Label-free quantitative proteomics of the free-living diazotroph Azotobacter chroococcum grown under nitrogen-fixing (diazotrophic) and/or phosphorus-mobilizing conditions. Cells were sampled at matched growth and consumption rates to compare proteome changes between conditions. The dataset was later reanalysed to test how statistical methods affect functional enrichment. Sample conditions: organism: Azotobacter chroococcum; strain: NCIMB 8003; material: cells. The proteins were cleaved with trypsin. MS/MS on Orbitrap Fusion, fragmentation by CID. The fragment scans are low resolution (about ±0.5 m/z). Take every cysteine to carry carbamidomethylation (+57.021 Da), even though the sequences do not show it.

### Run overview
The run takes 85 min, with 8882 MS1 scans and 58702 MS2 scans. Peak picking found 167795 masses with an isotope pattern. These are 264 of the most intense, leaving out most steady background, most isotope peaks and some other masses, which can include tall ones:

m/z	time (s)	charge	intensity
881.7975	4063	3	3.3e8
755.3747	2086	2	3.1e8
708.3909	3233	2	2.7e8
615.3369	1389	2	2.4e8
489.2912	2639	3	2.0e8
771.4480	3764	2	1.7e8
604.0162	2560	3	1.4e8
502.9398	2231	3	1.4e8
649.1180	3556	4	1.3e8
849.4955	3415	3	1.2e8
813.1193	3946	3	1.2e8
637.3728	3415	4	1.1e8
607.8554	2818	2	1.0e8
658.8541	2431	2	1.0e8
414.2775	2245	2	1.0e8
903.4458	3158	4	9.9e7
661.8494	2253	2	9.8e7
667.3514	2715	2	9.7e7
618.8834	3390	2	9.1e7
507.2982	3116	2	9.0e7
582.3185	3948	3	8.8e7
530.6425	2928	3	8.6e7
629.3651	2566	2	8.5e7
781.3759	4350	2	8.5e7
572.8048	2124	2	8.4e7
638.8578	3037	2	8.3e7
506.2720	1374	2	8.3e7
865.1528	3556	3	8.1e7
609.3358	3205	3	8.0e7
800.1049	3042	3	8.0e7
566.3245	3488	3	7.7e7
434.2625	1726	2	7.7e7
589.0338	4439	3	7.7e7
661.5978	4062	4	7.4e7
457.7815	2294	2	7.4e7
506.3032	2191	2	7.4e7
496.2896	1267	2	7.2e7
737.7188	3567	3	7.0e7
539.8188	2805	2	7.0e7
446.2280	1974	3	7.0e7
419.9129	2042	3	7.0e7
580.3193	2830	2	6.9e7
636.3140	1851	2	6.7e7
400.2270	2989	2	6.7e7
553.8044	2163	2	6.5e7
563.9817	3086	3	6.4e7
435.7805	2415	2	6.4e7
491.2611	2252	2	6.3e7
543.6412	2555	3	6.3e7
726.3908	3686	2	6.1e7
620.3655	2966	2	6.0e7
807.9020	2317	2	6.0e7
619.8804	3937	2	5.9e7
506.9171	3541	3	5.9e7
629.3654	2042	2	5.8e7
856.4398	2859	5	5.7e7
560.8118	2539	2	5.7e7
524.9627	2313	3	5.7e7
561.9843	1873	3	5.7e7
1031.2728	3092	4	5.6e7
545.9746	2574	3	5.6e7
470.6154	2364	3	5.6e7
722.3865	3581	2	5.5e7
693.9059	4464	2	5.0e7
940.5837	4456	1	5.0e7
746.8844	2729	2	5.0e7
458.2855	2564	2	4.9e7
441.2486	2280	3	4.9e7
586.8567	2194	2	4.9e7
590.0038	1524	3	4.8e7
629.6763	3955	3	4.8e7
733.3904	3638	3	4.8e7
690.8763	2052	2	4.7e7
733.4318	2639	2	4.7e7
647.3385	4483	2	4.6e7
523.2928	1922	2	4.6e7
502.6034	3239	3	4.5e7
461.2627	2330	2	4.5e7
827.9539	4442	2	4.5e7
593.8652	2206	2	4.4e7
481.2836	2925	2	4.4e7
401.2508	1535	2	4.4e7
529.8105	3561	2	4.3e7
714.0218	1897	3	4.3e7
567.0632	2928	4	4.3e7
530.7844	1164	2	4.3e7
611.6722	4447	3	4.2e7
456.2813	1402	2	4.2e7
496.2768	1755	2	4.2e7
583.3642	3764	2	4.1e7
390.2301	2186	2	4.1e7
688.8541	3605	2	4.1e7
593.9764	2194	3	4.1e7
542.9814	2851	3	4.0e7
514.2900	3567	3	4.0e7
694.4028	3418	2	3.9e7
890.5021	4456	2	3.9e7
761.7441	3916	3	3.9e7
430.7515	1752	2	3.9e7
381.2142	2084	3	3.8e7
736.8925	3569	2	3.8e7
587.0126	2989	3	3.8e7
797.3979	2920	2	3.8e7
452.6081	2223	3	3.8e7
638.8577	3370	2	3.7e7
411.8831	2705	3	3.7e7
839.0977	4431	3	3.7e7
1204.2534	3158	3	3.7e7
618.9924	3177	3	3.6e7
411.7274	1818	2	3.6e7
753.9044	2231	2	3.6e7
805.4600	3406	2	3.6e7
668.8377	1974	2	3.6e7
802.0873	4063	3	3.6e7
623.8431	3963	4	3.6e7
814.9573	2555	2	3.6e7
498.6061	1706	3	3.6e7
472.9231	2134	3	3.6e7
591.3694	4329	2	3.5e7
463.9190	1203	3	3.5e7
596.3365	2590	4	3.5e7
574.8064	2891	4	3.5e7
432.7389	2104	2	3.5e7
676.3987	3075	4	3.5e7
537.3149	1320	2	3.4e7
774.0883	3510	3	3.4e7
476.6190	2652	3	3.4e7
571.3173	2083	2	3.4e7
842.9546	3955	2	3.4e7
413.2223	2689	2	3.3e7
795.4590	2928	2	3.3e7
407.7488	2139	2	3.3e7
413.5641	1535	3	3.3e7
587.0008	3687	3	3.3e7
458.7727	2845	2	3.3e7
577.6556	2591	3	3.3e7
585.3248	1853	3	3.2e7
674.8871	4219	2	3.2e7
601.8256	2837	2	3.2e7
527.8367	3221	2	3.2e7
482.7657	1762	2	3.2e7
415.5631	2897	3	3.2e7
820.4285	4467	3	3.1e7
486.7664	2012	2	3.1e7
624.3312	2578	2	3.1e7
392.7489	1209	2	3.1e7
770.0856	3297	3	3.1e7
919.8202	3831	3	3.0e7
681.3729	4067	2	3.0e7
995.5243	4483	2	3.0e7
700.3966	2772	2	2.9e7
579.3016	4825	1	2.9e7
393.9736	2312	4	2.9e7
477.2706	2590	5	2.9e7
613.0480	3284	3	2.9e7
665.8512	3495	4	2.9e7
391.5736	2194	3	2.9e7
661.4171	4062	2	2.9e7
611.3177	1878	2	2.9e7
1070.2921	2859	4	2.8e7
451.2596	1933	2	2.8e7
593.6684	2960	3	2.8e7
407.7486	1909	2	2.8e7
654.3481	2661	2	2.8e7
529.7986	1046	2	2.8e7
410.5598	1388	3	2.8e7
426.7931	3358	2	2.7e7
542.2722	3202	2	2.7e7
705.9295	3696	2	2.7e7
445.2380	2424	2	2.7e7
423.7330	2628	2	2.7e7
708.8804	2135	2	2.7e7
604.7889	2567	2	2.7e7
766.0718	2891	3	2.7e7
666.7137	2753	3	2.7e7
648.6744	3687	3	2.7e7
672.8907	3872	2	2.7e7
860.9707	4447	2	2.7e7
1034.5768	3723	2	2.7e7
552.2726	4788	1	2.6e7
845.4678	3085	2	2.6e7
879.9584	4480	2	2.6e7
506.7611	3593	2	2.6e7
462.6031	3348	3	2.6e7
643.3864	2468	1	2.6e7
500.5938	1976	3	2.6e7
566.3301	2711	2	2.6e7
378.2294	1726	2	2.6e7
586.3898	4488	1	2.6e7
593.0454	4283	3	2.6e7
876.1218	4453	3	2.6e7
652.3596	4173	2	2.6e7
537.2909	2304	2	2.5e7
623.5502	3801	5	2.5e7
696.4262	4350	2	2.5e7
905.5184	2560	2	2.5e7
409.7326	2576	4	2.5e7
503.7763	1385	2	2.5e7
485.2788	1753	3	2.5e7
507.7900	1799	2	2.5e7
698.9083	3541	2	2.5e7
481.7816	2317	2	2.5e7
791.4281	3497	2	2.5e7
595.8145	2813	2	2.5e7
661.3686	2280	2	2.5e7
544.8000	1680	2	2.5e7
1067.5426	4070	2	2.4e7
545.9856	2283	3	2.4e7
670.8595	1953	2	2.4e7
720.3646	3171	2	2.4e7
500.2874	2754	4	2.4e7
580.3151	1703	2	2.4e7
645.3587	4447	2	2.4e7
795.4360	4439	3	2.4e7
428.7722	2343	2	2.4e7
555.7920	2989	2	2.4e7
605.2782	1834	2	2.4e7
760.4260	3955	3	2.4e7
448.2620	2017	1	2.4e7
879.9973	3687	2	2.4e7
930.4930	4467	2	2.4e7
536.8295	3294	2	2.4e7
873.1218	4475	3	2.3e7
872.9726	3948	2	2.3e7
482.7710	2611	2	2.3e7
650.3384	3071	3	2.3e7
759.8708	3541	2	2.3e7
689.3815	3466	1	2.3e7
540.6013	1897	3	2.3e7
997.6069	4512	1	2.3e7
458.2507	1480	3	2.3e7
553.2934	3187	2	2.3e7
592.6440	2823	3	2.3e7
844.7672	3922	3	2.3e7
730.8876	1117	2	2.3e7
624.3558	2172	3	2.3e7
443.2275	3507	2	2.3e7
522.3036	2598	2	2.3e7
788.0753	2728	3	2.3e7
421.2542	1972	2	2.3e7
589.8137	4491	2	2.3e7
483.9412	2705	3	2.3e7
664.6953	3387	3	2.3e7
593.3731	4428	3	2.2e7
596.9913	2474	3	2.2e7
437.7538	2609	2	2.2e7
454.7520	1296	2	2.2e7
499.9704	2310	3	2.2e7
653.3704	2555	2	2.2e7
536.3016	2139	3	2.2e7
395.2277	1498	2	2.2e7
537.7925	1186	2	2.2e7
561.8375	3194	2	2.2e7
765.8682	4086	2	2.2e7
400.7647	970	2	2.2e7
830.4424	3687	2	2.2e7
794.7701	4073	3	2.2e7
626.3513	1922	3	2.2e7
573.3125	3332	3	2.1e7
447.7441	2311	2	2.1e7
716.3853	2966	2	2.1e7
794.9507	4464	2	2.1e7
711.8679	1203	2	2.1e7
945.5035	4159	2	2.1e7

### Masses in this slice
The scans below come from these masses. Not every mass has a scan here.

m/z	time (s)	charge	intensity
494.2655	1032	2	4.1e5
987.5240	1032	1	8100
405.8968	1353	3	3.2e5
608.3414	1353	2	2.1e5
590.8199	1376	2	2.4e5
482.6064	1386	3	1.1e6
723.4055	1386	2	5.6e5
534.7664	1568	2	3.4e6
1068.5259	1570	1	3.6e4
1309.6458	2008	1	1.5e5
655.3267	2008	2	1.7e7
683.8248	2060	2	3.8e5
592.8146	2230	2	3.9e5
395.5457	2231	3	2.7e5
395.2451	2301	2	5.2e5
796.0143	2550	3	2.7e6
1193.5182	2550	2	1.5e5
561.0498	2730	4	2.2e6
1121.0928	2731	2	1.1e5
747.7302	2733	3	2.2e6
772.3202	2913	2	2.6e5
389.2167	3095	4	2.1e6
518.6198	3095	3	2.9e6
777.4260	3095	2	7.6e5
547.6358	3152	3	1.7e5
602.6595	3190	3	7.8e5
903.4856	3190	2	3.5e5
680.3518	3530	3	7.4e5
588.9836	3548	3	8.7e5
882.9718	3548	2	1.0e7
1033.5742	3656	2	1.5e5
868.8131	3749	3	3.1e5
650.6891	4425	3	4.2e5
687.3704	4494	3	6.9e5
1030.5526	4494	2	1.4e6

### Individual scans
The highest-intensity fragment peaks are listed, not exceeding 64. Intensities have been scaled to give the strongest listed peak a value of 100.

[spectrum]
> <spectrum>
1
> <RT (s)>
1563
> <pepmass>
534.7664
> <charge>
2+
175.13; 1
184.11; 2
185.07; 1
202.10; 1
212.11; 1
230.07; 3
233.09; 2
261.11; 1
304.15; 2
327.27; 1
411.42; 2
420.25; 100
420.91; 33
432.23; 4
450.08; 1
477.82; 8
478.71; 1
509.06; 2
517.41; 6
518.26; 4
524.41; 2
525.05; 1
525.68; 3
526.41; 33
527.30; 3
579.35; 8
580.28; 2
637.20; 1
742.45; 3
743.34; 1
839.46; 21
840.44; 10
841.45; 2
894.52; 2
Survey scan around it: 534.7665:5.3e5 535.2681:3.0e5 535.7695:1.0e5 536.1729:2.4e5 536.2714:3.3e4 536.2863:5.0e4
Candidate peptides: {"NDPYFKER": "confident"}
Peak identities: 175.13 [y1], 202.10 [a2], 212.11 [b2-H2O], 230.07 [b2], 304.15 [y2], 420.25 [y6^2+], 432.23 [y3], 477.82 [y7^2+], 525.68 [prec-H2O^2+], 579.35 [y4], 580.28 [y4 isotope], 742.45 [y5], 743.34 [y5 isotope], 839.46 [y6], 840.44 [y6 isotope], 894.52 [b7]

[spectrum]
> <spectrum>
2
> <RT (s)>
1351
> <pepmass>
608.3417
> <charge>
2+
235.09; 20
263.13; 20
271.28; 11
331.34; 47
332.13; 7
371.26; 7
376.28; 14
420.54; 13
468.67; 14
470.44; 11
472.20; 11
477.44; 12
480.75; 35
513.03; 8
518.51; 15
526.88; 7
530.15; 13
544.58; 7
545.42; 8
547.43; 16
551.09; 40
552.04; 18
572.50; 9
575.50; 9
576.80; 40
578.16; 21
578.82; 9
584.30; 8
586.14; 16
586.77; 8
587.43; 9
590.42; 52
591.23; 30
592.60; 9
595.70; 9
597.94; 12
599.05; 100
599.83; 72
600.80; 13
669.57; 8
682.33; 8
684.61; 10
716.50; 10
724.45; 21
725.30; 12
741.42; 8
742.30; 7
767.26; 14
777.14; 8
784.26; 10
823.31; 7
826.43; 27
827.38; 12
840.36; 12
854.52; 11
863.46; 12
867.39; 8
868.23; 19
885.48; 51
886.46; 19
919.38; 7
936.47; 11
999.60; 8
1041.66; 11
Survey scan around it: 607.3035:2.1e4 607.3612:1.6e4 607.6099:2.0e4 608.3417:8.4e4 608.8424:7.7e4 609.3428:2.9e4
Candidate peptides: {"YVLVGHSERR": "confident"}
Peak identities: 235.09 [a2], 263.13 [b2], 331.34 [y2], 371.26 [y6^2+], 376.28 [b3], 477.44 [y8^2+], 526.88 [y9^2+], 547.43 [y4], 599.05 [prec-H2O^2+], 669.57 [b6], 741.42 [y6], 823.31 [y7-NH3], 840.36 [y7], 867.39 [b8-H2O], 885.48 [b8], 886.46 [b8 isotope], 1041.66 [b9]

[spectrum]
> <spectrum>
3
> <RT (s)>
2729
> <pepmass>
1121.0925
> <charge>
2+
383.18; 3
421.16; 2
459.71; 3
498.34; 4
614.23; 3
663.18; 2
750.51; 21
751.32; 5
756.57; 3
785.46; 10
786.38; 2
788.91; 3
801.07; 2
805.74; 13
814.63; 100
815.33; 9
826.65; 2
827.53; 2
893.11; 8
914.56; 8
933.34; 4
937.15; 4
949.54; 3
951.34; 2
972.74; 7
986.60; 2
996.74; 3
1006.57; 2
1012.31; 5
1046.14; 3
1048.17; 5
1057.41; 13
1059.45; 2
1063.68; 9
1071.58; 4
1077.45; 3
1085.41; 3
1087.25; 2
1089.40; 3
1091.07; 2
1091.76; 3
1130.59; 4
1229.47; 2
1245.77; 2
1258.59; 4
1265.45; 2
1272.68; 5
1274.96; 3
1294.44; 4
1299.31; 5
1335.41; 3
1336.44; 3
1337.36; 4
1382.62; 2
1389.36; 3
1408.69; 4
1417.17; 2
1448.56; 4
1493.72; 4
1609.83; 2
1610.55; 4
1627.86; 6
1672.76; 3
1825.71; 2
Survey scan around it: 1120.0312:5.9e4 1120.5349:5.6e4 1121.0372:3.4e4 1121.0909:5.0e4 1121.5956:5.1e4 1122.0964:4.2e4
Candidate peptides: {"AGAVTVDPREDSEEIRLAGAGK": "fairly confident"}
Peak identities: 498.34 [y6-H2O], 614.23 [b7], 785.46 [y8], 786.38 [y8 isotope], 805.74 [y15-H2O^2+], 814.63 [y15^2+], 914.56 [y9], 1057.41 [y20^2+], 1130.59 [y11], 1245.77 [y12], 1609.83 [y15-H2O], 1627.86 [y15]

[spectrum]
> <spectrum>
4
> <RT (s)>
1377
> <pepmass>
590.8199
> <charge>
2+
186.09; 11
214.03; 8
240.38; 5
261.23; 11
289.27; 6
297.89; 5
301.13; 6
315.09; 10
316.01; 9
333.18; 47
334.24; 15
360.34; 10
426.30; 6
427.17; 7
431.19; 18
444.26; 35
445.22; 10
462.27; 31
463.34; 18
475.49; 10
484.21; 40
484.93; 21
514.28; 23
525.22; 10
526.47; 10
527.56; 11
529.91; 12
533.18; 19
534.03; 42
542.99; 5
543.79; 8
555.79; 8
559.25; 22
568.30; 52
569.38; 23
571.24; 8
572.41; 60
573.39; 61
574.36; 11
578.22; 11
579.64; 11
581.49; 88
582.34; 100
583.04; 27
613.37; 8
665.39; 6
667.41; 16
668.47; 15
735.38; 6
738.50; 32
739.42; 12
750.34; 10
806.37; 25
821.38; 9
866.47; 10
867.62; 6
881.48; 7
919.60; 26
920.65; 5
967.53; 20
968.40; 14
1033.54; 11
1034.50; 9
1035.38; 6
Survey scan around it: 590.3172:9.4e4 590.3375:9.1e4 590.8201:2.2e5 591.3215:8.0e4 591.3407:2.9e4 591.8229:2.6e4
Candidate peptides: {"NVTQAVHAAGGR": "confident"}
Peak identities: 186.09 [a2], 289.27 [y3], 315.09 [b3], 360.34 [y4], 426.30 [b4-NH3], 431.19 [y5], 475.49 [b10^2+ or y10-H2O^2+], 484.21 [y10^2+], 514.28 [b5], 534.03 [y11^2+], 568.30 [y6], 569.38 [y6 isotope], 581.49 [prec-H2O^2+], 613.37 [b6], 667.41 [y7], 738.50 [y8], 739.42 [y8 isotope], 750.34 [b7], 821.38 [b8], 866.47 [y9], 867.62 [y9 isotope], 967.53 [y10], 968.40 [y10 isotope]

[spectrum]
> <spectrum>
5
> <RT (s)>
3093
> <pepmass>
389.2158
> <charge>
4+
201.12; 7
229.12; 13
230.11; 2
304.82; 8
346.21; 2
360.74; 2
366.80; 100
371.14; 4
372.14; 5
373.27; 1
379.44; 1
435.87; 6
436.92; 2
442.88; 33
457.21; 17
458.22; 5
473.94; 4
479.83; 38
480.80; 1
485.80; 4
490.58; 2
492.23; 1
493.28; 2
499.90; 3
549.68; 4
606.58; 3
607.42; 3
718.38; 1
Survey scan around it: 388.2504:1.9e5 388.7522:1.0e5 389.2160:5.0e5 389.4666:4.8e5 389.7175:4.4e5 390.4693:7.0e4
Candidate peptides: {"VELDVKFDFDKAK": "confident"}
Peak identities: 229.12 [b2], 304.82 [y5^2+], 366.80 [y9^3+], 435.87 [y7^2+], 442.88 [y11^3+], 457.21 [b4], 458.22 [b4 isotope], 473.94 [b8^2+], 479.83 [y12-H2O^3+], 485.80 [y12^3+], 499.90 [y8^2+]

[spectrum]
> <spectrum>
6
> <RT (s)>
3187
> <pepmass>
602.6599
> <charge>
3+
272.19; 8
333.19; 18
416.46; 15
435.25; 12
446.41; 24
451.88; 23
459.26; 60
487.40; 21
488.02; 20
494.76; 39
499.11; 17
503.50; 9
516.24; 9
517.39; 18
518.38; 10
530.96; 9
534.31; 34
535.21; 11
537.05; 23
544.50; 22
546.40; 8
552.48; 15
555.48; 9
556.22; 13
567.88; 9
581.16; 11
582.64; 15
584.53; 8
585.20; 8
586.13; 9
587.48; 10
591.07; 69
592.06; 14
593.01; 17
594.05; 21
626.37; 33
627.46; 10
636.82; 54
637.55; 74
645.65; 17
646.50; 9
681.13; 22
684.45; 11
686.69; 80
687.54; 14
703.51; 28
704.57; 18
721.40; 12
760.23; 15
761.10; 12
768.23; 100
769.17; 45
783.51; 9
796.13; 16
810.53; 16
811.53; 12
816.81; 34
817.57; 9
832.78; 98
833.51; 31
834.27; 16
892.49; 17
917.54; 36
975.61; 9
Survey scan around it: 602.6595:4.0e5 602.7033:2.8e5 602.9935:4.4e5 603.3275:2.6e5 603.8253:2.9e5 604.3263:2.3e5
Candidate peptides: {"AAEYVAEVAAKGEAIASR": "confident"}
Peak identities: 272.19 [b3], 333.19 [y3], 416.46 [y8^2+], 435.25 [b4], 446.41 [y4], 451.88 [y9^2+], 487.40 [y10^2+], 517.39 [y5], 534.31 [b5], 535.21 [b5 isotope], 537.05 [y11^2+], 552.48 [b11^2+], 581.16 [b12^2+], 636.82 [y13^2+], 645.65 [b13^2+], 681.13 [b14^2+], 686.69 [y14^2+], 703.51 [y7], 768.23 [y15^2+], 816.81 [b17^2+], 832.78 [y16^2+], 833.51 [b8], 975.61 [b10]

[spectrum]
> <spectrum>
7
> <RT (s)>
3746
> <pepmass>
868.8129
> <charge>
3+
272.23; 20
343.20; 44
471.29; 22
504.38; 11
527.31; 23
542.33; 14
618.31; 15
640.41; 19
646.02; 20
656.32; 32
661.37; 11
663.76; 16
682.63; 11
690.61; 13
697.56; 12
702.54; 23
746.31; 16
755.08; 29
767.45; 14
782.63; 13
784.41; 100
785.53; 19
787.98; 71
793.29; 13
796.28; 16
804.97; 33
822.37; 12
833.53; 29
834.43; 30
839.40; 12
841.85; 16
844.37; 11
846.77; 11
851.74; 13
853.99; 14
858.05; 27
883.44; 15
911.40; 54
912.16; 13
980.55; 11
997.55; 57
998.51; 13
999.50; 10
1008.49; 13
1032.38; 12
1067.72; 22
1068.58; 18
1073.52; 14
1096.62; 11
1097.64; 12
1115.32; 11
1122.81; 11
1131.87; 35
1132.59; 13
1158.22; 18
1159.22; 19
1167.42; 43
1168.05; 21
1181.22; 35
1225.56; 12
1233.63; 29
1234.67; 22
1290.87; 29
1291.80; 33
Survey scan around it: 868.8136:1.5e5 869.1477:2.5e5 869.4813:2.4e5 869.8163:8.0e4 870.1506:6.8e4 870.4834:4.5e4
Candidate peptides: {"FLDTYRTGILVTQVNVQNAQAPR": "confident"}
Peak identities: 272.23 [y2], 343.20 [y3], 471.29 [y4], 542.33 [y5], 640.41 [b5 or b11^2+], 656.32 [y6], 755.08 [b13^2+], 767.45 [y7-NH3], 784.41 [y7], 785.53 [y7 isotope], 883.44 [y8], 911.40 [b16^2+], 980.55 [y9-NH3], 997.55 [y9], 998.51 [y9 isotope], 1032.38 [b18^2+], 1067.72 [b19^2+ or b9], 1096.62 [y10], 1115.32 [y20^2+], 1122.81 [b20-H2O^2+], 1131.87 [b20^2+], 1158.22 [b21-H2O^2+], 1167.42 [b21^2+]

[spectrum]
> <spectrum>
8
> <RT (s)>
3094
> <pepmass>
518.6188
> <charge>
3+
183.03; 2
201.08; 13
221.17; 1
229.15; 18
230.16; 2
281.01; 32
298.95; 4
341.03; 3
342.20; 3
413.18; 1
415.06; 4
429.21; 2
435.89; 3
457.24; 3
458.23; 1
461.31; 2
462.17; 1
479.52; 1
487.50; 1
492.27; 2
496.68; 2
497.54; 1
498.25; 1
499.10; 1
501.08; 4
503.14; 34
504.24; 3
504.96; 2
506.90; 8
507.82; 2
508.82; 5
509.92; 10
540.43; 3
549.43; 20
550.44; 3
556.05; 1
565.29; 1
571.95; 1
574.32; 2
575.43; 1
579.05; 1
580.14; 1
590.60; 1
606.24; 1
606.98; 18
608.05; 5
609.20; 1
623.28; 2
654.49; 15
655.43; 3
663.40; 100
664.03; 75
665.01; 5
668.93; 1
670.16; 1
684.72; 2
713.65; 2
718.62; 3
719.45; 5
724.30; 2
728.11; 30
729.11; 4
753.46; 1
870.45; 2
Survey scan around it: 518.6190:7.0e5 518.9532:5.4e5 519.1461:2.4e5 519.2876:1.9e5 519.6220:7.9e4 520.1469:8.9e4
Same neutral mass as scan 5, at another charge and at about the same time. Recurring here: scan 5's b2, b4 and y7^2+.
Candidate peptides: {"VELDVKFDFDKAK": "confident"}
Peak identities: 201.08 [a2 or y2-NH3], 229.15 [b2], 429.21 [a4], 435.89 [y7^2+], 457.24 [b4], 540.43 [y9-H2O^2+], 549.43 [y9^2+], 606.98 [y10^2+], 654.49 [y11-H2O^2+], 663.40 [y11^2+], 728.11 [y12^2+], 870.45 [y7]

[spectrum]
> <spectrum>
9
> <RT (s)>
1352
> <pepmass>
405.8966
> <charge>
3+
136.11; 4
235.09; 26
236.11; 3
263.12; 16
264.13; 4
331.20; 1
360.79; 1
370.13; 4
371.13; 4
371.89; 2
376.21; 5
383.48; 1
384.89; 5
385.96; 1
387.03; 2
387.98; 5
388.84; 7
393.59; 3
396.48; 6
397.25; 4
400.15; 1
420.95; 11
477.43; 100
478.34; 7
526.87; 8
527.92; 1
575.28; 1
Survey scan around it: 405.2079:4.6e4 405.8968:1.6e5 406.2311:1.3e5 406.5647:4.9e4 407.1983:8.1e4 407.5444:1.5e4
Same neutral mass as scan 2, at another charge and at about the same time. The peaks in common include scan 2's b2, b3, y6^2+, y8^2+ and y9^2+.
Candidate peptides: {"YVLVGHSERR": "confident"}
Peak identities: 235.09 [a2], 263.12 [b2], 371.13 [y6^2+], 376.21 [b3], 420.95 [y7^2+], 477.43 [y8^2+], 526.87 [y9^2+]

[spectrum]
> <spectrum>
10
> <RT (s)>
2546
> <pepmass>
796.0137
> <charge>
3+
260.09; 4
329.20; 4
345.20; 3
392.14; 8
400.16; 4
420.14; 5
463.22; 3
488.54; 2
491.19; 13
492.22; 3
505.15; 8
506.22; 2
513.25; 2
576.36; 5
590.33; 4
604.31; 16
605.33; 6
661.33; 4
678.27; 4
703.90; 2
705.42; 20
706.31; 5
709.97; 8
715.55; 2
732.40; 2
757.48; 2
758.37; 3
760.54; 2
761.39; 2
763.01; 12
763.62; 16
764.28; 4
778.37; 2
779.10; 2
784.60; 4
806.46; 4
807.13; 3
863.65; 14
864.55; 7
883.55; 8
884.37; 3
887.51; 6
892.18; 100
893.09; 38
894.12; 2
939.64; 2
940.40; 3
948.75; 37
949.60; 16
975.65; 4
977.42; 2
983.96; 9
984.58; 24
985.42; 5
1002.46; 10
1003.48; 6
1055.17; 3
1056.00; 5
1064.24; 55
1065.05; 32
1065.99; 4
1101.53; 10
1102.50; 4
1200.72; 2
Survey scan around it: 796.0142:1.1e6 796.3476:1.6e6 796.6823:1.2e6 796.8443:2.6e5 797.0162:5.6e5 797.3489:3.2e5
Candidate peptides: {"VCCAIGNSDGNFDEGERAVCR": "confident"}
Peak identities: 260.09 [b2], 392.14 [a3], 420.14 [b3], 491.19 [b4], 492.22 [b4 isotope], 505.15 [y4], 506.22 [y4 isotope], 604.31 [b5], 605.33 [b5 isotope], 705.42 [y12^2+], 709.97 [y19^3+], 758.37 [b7-NH3], 763.01 [y13^2+], 806.46 [y14^2+], 863.65 [y15^2+ or b16^2+], 892.18 [y16^2+], 948.75 [y17^2+], 977.42 [b9], 983.96 [y18^2+], 1064.24 [y19^2+]

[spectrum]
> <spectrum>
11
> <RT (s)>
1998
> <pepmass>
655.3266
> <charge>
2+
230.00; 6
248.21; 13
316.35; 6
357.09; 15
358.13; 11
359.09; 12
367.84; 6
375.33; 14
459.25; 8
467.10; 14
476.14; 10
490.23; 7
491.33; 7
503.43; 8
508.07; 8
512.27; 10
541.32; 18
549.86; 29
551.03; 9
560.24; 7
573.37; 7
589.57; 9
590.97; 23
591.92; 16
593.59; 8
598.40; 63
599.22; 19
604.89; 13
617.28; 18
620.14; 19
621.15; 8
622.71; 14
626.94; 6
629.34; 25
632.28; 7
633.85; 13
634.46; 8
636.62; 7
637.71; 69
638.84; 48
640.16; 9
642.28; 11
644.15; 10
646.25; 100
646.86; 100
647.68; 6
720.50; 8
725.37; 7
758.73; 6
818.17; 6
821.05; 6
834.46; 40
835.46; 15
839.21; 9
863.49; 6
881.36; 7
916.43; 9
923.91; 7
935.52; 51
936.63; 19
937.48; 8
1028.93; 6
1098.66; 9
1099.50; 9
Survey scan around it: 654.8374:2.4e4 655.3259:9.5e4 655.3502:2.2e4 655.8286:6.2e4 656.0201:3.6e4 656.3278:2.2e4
Candidate peptides: {"NPYTNETIETK": "confident"}
Peak identities: 248.21 [y2], 375.33 [b3], 459.25 [b4-NH3], 476.14 [b4], 490.23 [y4], 549.86 [y9^2+], 598.40 [y10^2+], 646.25 [prec-H2O^2+], 720.50 [y6], 834.46 [y7], 835.46 [y7 isotope], 916.43 [b8-NH3], 935.52 [y8], 936.63 [y8 isotope], 1098.66 [y9]

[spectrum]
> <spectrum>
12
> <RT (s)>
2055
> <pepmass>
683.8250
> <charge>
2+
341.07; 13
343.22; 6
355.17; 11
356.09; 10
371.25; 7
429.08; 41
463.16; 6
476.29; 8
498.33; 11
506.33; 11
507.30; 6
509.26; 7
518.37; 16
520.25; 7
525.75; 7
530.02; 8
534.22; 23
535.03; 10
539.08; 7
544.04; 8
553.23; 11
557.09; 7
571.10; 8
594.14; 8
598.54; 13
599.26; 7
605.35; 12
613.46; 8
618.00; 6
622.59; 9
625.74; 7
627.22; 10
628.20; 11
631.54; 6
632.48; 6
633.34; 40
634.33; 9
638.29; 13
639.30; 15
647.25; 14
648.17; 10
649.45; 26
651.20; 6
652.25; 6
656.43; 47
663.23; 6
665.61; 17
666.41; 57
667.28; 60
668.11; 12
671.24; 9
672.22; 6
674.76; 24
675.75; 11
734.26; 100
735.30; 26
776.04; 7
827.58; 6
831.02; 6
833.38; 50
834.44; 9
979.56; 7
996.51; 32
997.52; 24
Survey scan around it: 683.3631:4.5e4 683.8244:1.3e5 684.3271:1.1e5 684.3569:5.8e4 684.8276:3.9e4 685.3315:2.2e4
Candidate peptides: {"LGAEYVSENNDR": "confident"}
Peak identities: 343.22 [a4], 371.25 [b4], 506.33 [a5], 518.37 [y4], 534.22 [b5], 535.03 [b5 isotope], 605.35 [a6], 627.22 [y11^2+], 633.34 [b6], 634.33 [b6 isotope], 647.25 [y5], 674.76 [prec-H2O^2+], 734.26 [y6], 735.30 [y6 isotope], 833.38 [y7], 834.44 [y7 isotope], 996.51 [y8], 997.52 [y8 isotope]

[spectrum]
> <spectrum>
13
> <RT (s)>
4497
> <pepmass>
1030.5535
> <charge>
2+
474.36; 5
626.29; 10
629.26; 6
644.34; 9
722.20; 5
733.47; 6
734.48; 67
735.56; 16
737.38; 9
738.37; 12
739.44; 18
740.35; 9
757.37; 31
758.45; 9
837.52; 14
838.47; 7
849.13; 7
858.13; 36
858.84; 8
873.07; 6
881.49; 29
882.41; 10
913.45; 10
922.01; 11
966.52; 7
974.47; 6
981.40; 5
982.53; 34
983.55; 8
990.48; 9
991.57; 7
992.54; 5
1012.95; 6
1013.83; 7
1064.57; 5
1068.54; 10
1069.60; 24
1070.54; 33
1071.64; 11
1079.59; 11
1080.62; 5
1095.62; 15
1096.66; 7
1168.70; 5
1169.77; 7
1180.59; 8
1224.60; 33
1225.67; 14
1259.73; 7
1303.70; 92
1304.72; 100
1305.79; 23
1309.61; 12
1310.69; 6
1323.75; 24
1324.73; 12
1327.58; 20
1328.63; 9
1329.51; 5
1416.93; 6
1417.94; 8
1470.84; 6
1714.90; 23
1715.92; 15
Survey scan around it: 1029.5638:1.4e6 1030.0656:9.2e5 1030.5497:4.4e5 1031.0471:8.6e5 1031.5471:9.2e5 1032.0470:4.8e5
Candidate peptides: {"ETDVQAIPAADLVTFLSNR": "fairly confident"}
Peak identities: 626.29 [b6-H2O], 644.34 [b6], 737.38 [y6], 739.44 [b7-H2O], 757.37 [b7], 758.45 [b7 isotope], 837.52 [b8-NH3], 838.47 [b8-NH3 isotope], 849.13 [y16-H2O^2+], 858.13 [y16^2+], 1064.57 [y9], 1224.60 [b12], 1225.67 [b12 isotope], 1303.70 [y12], 1323.75 [b13], 1324.73 [b13 isotope], 1470.84 [y14-NH3], 1714.90 [y16], 1715.92 [y16 isotope]

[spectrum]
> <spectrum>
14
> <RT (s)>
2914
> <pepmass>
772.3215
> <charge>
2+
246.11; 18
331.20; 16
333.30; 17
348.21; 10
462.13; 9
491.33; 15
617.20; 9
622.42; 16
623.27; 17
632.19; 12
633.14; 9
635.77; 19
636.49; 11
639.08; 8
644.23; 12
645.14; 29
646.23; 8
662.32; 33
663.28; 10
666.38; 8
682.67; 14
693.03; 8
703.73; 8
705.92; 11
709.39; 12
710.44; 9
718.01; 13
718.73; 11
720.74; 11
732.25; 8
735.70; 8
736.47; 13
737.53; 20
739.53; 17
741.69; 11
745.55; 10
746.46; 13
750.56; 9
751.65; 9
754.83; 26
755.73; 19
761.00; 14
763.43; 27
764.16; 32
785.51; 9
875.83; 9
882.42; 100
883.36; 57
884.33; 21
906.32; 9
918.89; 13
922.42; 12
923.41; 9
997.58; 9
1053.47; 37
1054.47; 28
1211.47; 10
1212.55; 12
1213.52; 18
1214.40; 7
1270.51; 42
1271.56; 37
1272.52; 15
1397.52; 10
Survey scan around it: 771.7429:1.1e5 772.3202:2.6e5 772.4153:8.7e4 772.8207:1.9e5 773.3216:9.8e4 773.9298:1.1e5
Candidate peptides: {"CLGCGNPYCEWK": "confident"}
Peak identities: 246.11 [a2], 331.20 [b3], 333.30 [y2], 491.33 [b4], 622.42 [y4], 635.77 [y10^2+], 644.23 [b6-H2O], 662.32 [b6], 663.28 [b6 isotope], 763.43 [prec-H2O^2+], 764.16 [prec-NH3^2+], 785.51 [y5], 882.42 [y6], 883.36 [y6 isotope], 922.42 [b8], 1053.47 [y8], 1054.47 [y8 isotope], 1211.47 [b10], 1213.52 [y9], 1214.40 [y9 isotope], 1270.51 [y10], 1271.56 [y10 isotope], 1397.52 [b11]

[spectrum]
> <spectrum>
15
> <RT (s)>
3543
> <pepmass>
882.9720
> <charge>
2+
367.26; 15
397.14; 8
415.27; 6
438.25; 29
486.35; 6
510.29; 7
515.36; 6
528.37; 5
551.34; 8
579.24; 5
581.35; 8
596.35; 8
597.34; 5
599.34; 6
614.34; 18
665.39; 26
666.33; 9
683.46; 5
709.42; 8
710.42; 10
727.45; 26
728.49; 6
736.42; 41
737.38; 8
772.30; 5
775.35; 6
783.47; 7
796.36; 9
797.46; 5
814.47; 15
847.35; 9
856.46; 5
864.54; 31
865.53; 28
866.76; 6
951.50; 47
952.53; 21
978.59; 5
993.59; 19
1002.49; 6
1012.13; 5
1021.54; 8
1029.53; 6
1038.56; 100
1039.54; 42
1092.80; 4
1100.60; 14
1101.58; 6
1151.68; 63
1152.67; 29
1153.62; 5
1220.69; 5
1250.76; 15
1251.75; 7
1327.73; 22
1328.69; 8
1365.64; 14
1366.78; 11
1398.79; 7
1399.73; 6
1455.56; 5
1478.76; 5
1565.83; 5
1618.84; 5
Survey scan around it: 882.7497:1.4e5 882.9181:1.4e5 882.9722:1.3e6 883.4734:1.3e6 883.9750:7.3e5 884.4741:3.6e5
Candidate peptides: {"AQSLDVLSSQANIAGYK": "confident"}
Peak identities: 367.26 [y3], 438.25 [y4], 515.36 [b5], 551.34 [y5], 596.35 [b6-H2O], 614.34 [b6], 665.39 [y6], 666.33 [y6 isotope], 683.46 [y13^2+], 709.42 [b7-H2O], 710.42 [b7-NH3], 727.45 [b7], 728.49 [b7 isotope], 736.42 [y7], 737.38 [y7 isotope], 783.47 [y15^2+], 796.36 [b8-H2O], 814.47 [b8], 847.35 [y16^2+ or y8-NH3], 864.54 [y8], 951.50 [y9], 952.53 [y9 isotope], 1021.54 [y10-NH3], 1029.53 [b10], 1038.56 [y10], 1039.54 [y10 isotope], 1100.60 [b11], 1101.58 [b11 isotope], 1151.68 [y11], 1152.67 [y11 isotope], 1250.76 [y12], 1251.75 [y12 isotope], 1327.73 [b13], 1328.69 [b13 isotope], 1365.64 [y13], 1366.78 [y13 isotope], 1398.79 [b14], 1399.73 [b14 isotope], 1478.76 [y14], 1565.83 [y15], 1618.84 [b16]

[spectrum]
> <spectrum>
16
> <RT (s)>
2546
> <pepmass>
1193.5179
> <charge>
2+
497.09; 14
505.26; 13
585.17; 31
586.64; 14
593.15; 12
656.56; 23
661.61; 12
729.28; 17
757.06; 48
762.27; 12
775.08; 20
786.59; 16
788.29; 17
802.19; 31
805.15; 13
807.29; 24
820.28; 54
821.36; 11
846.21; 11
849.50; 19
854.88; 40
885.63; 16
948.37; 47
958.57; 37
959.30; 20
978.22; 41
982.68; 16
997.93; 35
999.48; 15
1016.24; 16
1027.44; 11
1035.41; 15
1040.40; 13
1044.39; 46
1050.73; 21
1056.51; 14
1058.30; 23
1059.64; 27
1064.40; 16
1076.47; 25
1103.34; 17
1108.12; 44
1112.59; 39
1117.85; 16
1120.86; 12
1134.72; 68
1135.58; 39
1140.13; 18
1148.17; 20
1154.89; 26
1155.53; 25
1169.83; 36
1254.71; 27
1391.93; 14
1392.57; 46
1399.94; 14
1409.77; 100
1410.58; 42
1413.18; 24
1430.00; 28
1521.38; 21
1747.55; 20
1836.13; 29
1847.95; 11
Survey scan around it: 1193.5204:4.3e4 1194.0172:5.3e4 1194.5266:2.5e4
Candidate peptides: {"VCCAIGNSDGNFDEGERAVCR": "fairly confident"}
Peak identities: 505.26 [y4], 775.08 [b7], 948.37 [y17^2+], 959.30 [b9-H2O], 1392.57 [b13-H2O or y12-NH3], 1409.77 [y12]

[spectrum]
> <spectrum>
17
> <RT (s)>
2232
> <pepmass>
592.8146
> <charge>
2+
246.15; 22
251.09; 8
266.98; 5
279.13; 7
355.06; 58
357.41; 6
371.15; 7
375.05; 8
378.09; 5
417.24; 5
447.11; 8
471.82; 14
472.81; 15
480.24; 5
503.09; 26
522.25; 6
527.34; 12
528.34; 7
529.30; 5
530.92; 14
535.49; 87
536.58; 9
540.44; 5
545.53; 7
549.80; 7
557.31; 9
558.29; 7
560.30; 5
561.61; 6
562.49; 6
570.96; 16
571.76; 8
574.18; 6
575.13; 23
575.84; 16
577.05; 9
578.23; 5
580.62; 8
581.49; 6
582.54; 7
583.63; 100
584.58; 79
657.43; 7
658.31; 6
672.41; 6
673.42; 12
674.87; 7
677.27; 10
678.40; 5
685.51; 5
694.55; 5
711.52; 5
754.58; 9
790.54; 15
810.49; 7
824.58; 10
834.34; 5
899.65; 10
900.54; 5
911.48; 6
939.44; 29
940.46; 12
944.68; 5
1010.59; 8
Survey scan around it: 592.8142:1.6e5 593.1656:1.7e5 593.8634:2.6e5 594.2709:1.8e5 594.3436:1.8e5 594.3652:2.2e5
Candidate peptides: {"DYVIYREAR": "confident"}
Peak identities: 246.15 [y2], 251.09 [a2], 279.13 [b2], 375.05 [y3], 378.09 [b3], 535.49 [y8^2+], 583.63 [prec-H2O^2+], 677.27 [y5-NH3], 678.40 [y5-NH3 isotope], 810.49 [b6], 911.48 [a7], 939.44 [b7], 940.46 [b7 isotope], 1010.59 [b8]

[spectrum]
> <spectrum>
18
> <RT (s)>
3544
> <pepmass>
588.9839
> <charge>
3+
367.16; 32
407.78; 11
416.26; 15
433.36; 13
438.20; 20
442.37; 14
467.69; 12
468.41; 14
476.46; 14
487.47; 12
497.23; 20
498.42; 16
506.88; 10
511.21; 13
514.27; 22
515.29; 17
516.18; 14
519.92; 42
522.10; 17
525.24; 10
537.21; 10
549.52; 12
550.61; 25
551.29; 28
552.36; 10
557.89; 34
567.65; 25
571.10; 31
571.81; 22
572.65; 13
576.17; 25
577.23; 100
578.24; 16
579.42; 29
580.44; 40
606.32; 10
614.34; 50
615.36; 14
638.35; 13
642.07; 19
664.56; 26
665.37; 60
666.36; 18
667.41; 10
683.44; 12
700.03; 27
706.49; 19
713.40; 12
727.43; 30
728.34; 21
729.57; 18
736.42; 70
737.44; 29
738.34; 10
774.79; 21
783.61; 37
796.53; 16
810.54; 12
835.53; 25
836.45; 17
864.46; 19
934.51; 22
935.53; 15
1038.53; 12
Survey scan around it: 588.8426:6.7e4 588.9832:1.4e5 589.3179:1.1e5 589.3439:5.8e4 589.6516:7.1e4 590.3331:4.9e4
The same neutral mass as scan 15, at another charge and at about the same time. Recurring here: that scan's y4, y5, y6, y7, y8, y10, y13^2+ and y15^2+.
Candidate peptides: {"AQSLDVLSSQANIAGYK": "confident"}
Peak identities: 367.16 [y3], 407.78 [b8^2+], 438.20 [y4], 476.46 [y9^2+], 497.23 [b5-H2O], 519.92 [y10^2+], 551.29 [y5], 552.36 [y5 isotope], 614.34 [b6], 615.36 [b6 isotope], 664.56 [b13^2+], 665.37 [y6], 666.36 [y6 isotope], 683.44 [y13^2+], 700.03 [b14^2+], 727.43 [b7], 736.42 [y7], 737.44 [y7 isotope], 783.61 [y15^2+], 864.46 [y8], 1038.53 [y10]

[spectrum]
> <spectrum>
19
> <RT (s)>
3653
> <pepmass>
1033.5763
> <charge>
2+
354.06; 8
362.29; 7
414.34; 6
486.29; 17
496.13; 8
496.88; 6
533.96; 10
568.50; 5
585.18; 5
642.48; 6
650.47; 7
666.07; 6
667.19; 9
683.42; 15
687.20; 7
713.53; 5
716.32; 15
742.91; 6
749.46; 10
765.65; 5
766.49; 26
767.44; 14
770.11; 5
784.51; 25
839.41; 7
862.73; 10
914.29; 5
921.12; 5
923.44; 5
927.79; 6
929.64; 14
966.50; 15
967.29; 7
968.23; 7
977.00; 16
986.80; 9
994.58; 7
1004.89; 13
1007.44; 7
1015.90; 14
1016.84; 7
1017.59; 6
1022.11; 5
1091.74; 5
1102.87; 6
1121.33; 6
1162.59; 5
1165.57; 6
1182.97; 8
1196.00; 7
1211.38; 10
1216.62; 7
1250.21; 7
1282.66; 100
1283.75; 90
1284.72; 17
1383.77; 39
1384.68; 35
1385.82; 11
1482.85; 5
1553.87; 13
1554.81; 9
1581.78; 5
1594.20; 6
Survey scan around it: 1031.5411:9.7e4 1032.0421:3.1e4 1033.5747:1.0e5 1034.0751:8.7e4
Candidate peptides: {"VLSNVAVTPPSDGITEPTLR": "fairly confident"}
Peak identities: 414.34 [b4], 486.29 [y4], 683.42 [b7], 716.32 [y6], 766.49 [b8-H2O], 784.51 [b8], 1162.59 [b12-H2O], 1282.66 [y12], 1283.75 [y12 isotope], 1383.77 [y13], 1384.68 [y13 isotope], 1482.85 [y14], 1553.87 [y15], 1554.81 [y15 isotope]

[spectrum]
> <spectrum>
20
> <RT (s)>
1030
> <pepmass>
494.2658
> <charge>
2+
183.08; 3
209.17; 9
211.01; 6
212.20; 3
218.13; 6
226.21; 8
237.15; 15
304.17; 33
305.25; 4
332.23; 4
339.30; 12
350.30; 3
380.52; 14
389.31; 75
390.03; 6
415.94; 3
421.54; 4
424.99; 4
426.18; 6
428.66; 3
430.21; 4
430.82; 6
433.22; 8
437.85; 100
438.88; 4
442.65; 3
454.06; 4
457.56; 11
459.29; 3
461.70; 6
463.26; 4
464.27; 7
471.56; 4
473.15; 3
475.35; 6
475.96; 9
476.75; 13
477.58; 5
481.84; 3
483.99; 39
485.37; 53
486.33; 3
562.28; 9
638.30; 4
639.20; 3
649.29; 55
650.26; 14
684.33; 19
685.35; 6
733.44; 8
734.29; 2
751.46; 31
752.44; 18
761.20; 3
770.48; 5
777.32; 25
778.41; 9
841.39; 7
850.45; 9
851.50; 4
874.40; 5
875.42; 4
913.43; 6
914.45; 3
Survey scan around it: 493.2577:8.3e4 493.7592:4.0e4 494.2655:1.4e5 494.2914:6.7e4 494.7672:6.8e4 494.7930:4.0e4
Candidate peptides: {"LPKSEEER": "confident"}
Peak identities: 183.08 [a2], 304.17 [y2], 339.30 [b3], 389.31 [y6^2+], 433.22 [y3], 437.85 [y7^2+], 485.37 [prec-H2O^2+], 562.28 [y4], 649.29 [y5], 650.26 [y5 isotope], 684.33 [b6], 685.35 [b6 isotope], 777.32 [y6], 778.41 [y6 isotope], 874.40 [y7]

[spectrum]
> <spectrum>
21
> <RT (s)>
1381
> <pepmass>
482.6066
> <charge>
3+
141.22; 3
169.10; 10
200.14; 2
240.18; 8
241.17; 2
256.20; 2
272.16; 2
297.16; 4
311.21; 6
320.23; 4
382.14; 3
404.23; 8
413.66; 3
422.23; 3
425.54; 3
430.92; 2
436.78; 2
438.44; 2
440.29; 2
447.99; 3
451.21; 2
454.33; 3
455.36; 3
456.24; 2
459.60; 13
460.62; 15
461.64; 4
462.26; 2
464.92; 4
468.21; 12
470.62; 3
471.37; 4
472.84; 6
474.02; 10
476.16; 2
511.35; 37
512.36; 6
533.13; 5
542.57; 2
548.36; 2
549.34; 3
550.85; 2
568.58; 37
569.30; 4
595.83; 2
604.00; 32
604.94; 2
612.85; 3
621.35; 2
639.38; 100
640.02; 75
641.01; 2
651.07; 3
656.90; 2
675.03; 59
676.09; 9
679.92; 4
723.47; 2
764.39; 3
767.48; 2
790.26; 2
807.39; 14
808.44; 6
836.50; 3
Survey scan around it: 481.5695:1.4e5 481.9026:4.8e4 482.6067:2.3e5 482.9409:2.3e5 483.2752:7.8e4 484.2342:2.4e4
Candidate peptides: {"PAAAAEQPAKPAAPR": "confident"}
Peak identities: 141.22 [a2], 169.10 [b2], 240.18 [b3], 272.16 [y2], 311.21 [b4], 404.23 [b9^2+ or y8^2+], 468.21 [y9^2+ or b10^2+], 511.35 [y5], 512.36 [y5 isotope], 568.58 [y11^2+], 604.00 [y12^2+], 639.38 [y6 or b7], 675.03 [y14^2+], 807.39 [b9 or y8]

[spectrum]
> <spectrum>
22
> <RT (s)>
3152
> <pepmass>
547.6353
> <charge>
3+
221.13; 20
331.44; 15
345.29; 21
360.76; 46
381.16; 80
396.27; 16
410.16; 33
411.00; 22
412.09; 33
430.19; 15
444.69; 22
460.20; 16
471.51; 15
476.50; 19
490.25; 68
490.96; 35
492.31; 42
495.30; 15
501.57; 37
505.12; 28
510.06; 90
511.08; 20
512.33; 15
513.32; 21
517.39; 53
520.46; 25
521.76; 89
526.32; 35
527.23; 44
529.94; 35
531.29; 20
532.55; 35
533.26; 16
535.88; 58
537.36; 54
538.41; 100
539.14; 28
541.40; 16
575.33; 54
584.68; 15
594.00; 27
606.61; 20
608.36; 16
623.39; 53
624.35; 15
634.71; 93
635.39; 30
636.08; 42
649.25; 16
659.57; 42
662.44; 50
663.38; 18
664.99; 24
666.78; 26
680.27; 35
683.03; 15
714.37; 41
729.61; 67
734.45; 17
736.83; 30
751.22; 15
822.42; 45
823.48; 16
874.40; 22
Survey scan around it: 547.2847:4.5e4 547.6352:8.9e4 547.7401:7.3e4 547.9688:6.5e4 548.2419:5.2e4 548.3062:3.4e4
Candidate peptides: {"RHTDLPVCIGFGIR": "confident"}
Peak identities: 345.29 [y3], 360.76 [b6^2+], 410.16 [b7^2+], 412.09 [y7^2+], 490.25 [b8^2+], 492.31 [y4], 510.06 [y9^2+], 531.29 [y5-H2O], 575.33 [b10^2+], 623.39 [b5], 624.35 [b5 isotope], 662.44 [y6], 663.38 [y6 isotope], 822.42 [y7], 823.48 [y7 isotope]

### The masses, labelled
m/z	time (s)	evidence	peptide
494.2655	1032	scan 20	LPKSEEER
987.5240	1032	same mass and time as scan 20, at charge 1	LPKSEEER
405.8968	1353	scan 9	YVLVGHSERR
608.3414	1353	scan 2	YVLVGHSERR
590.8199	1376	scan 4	NVTQAVHAAGGR
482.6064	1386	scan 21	PAAAAEQPAKPAAPR
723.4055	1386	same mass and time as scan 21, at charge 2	PAAAAEQPAKPAAPR
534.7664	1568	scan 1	NDPYFKER
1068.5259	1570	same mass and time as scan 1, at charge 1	NDPYFKER
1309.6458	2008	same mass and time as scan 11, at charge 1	NPYTNETIETK
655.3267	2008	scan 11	NPYTNETIETK
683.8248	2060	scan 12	LGAEYVSENNDR
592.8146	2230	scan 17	DYVIYREAR
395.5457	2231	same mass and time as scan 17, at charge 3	DYVIYREAR
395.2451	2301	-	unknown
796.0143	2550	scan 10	VCCAIGNSDGNFDEGERAVCR
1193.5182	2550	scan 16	VCCAIGNSDGNFDEGERAVCR
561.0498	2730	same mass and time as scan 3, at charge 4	AGAVTVDPREDSEEIRLAGAGK
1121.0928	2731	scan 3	AGAVTVDPREDSEEIRLAGAGK
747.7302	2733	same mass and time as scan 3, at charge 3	AGAVTVDPREDSEEIRLAGAGK
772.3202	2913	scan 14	CLGCGNPYCEWK
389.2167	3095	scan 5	VELDVKFDFDKAK
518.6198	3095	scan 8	VELDVKFDFDKAK
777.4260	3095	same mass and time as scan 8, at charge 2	VELDVKFDFDKAK
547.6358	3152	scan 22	RHTDLPVCIGFGIR
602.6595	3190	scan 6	AAEYVAEVAAKGEAIASR
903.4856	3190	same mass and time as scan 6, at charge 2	AAEYVAEVAAKGEAIASR
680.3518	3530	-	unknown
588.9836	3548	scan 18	AQSLDVLSSQANIAGYK
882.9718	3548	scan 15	AQSLDVLSSQANIAGYK
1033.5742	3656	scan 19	VLSNVAVTPPSDGITEPTLR
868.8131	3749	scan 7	FLDTYRTGILVTQVNVQNAQAPR
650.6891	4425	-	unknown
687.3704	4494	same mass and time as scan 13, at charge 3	ETDVQAIPAADLVTFLSNR
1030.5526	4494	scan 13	ETDVQAIPAADLVTFLSNR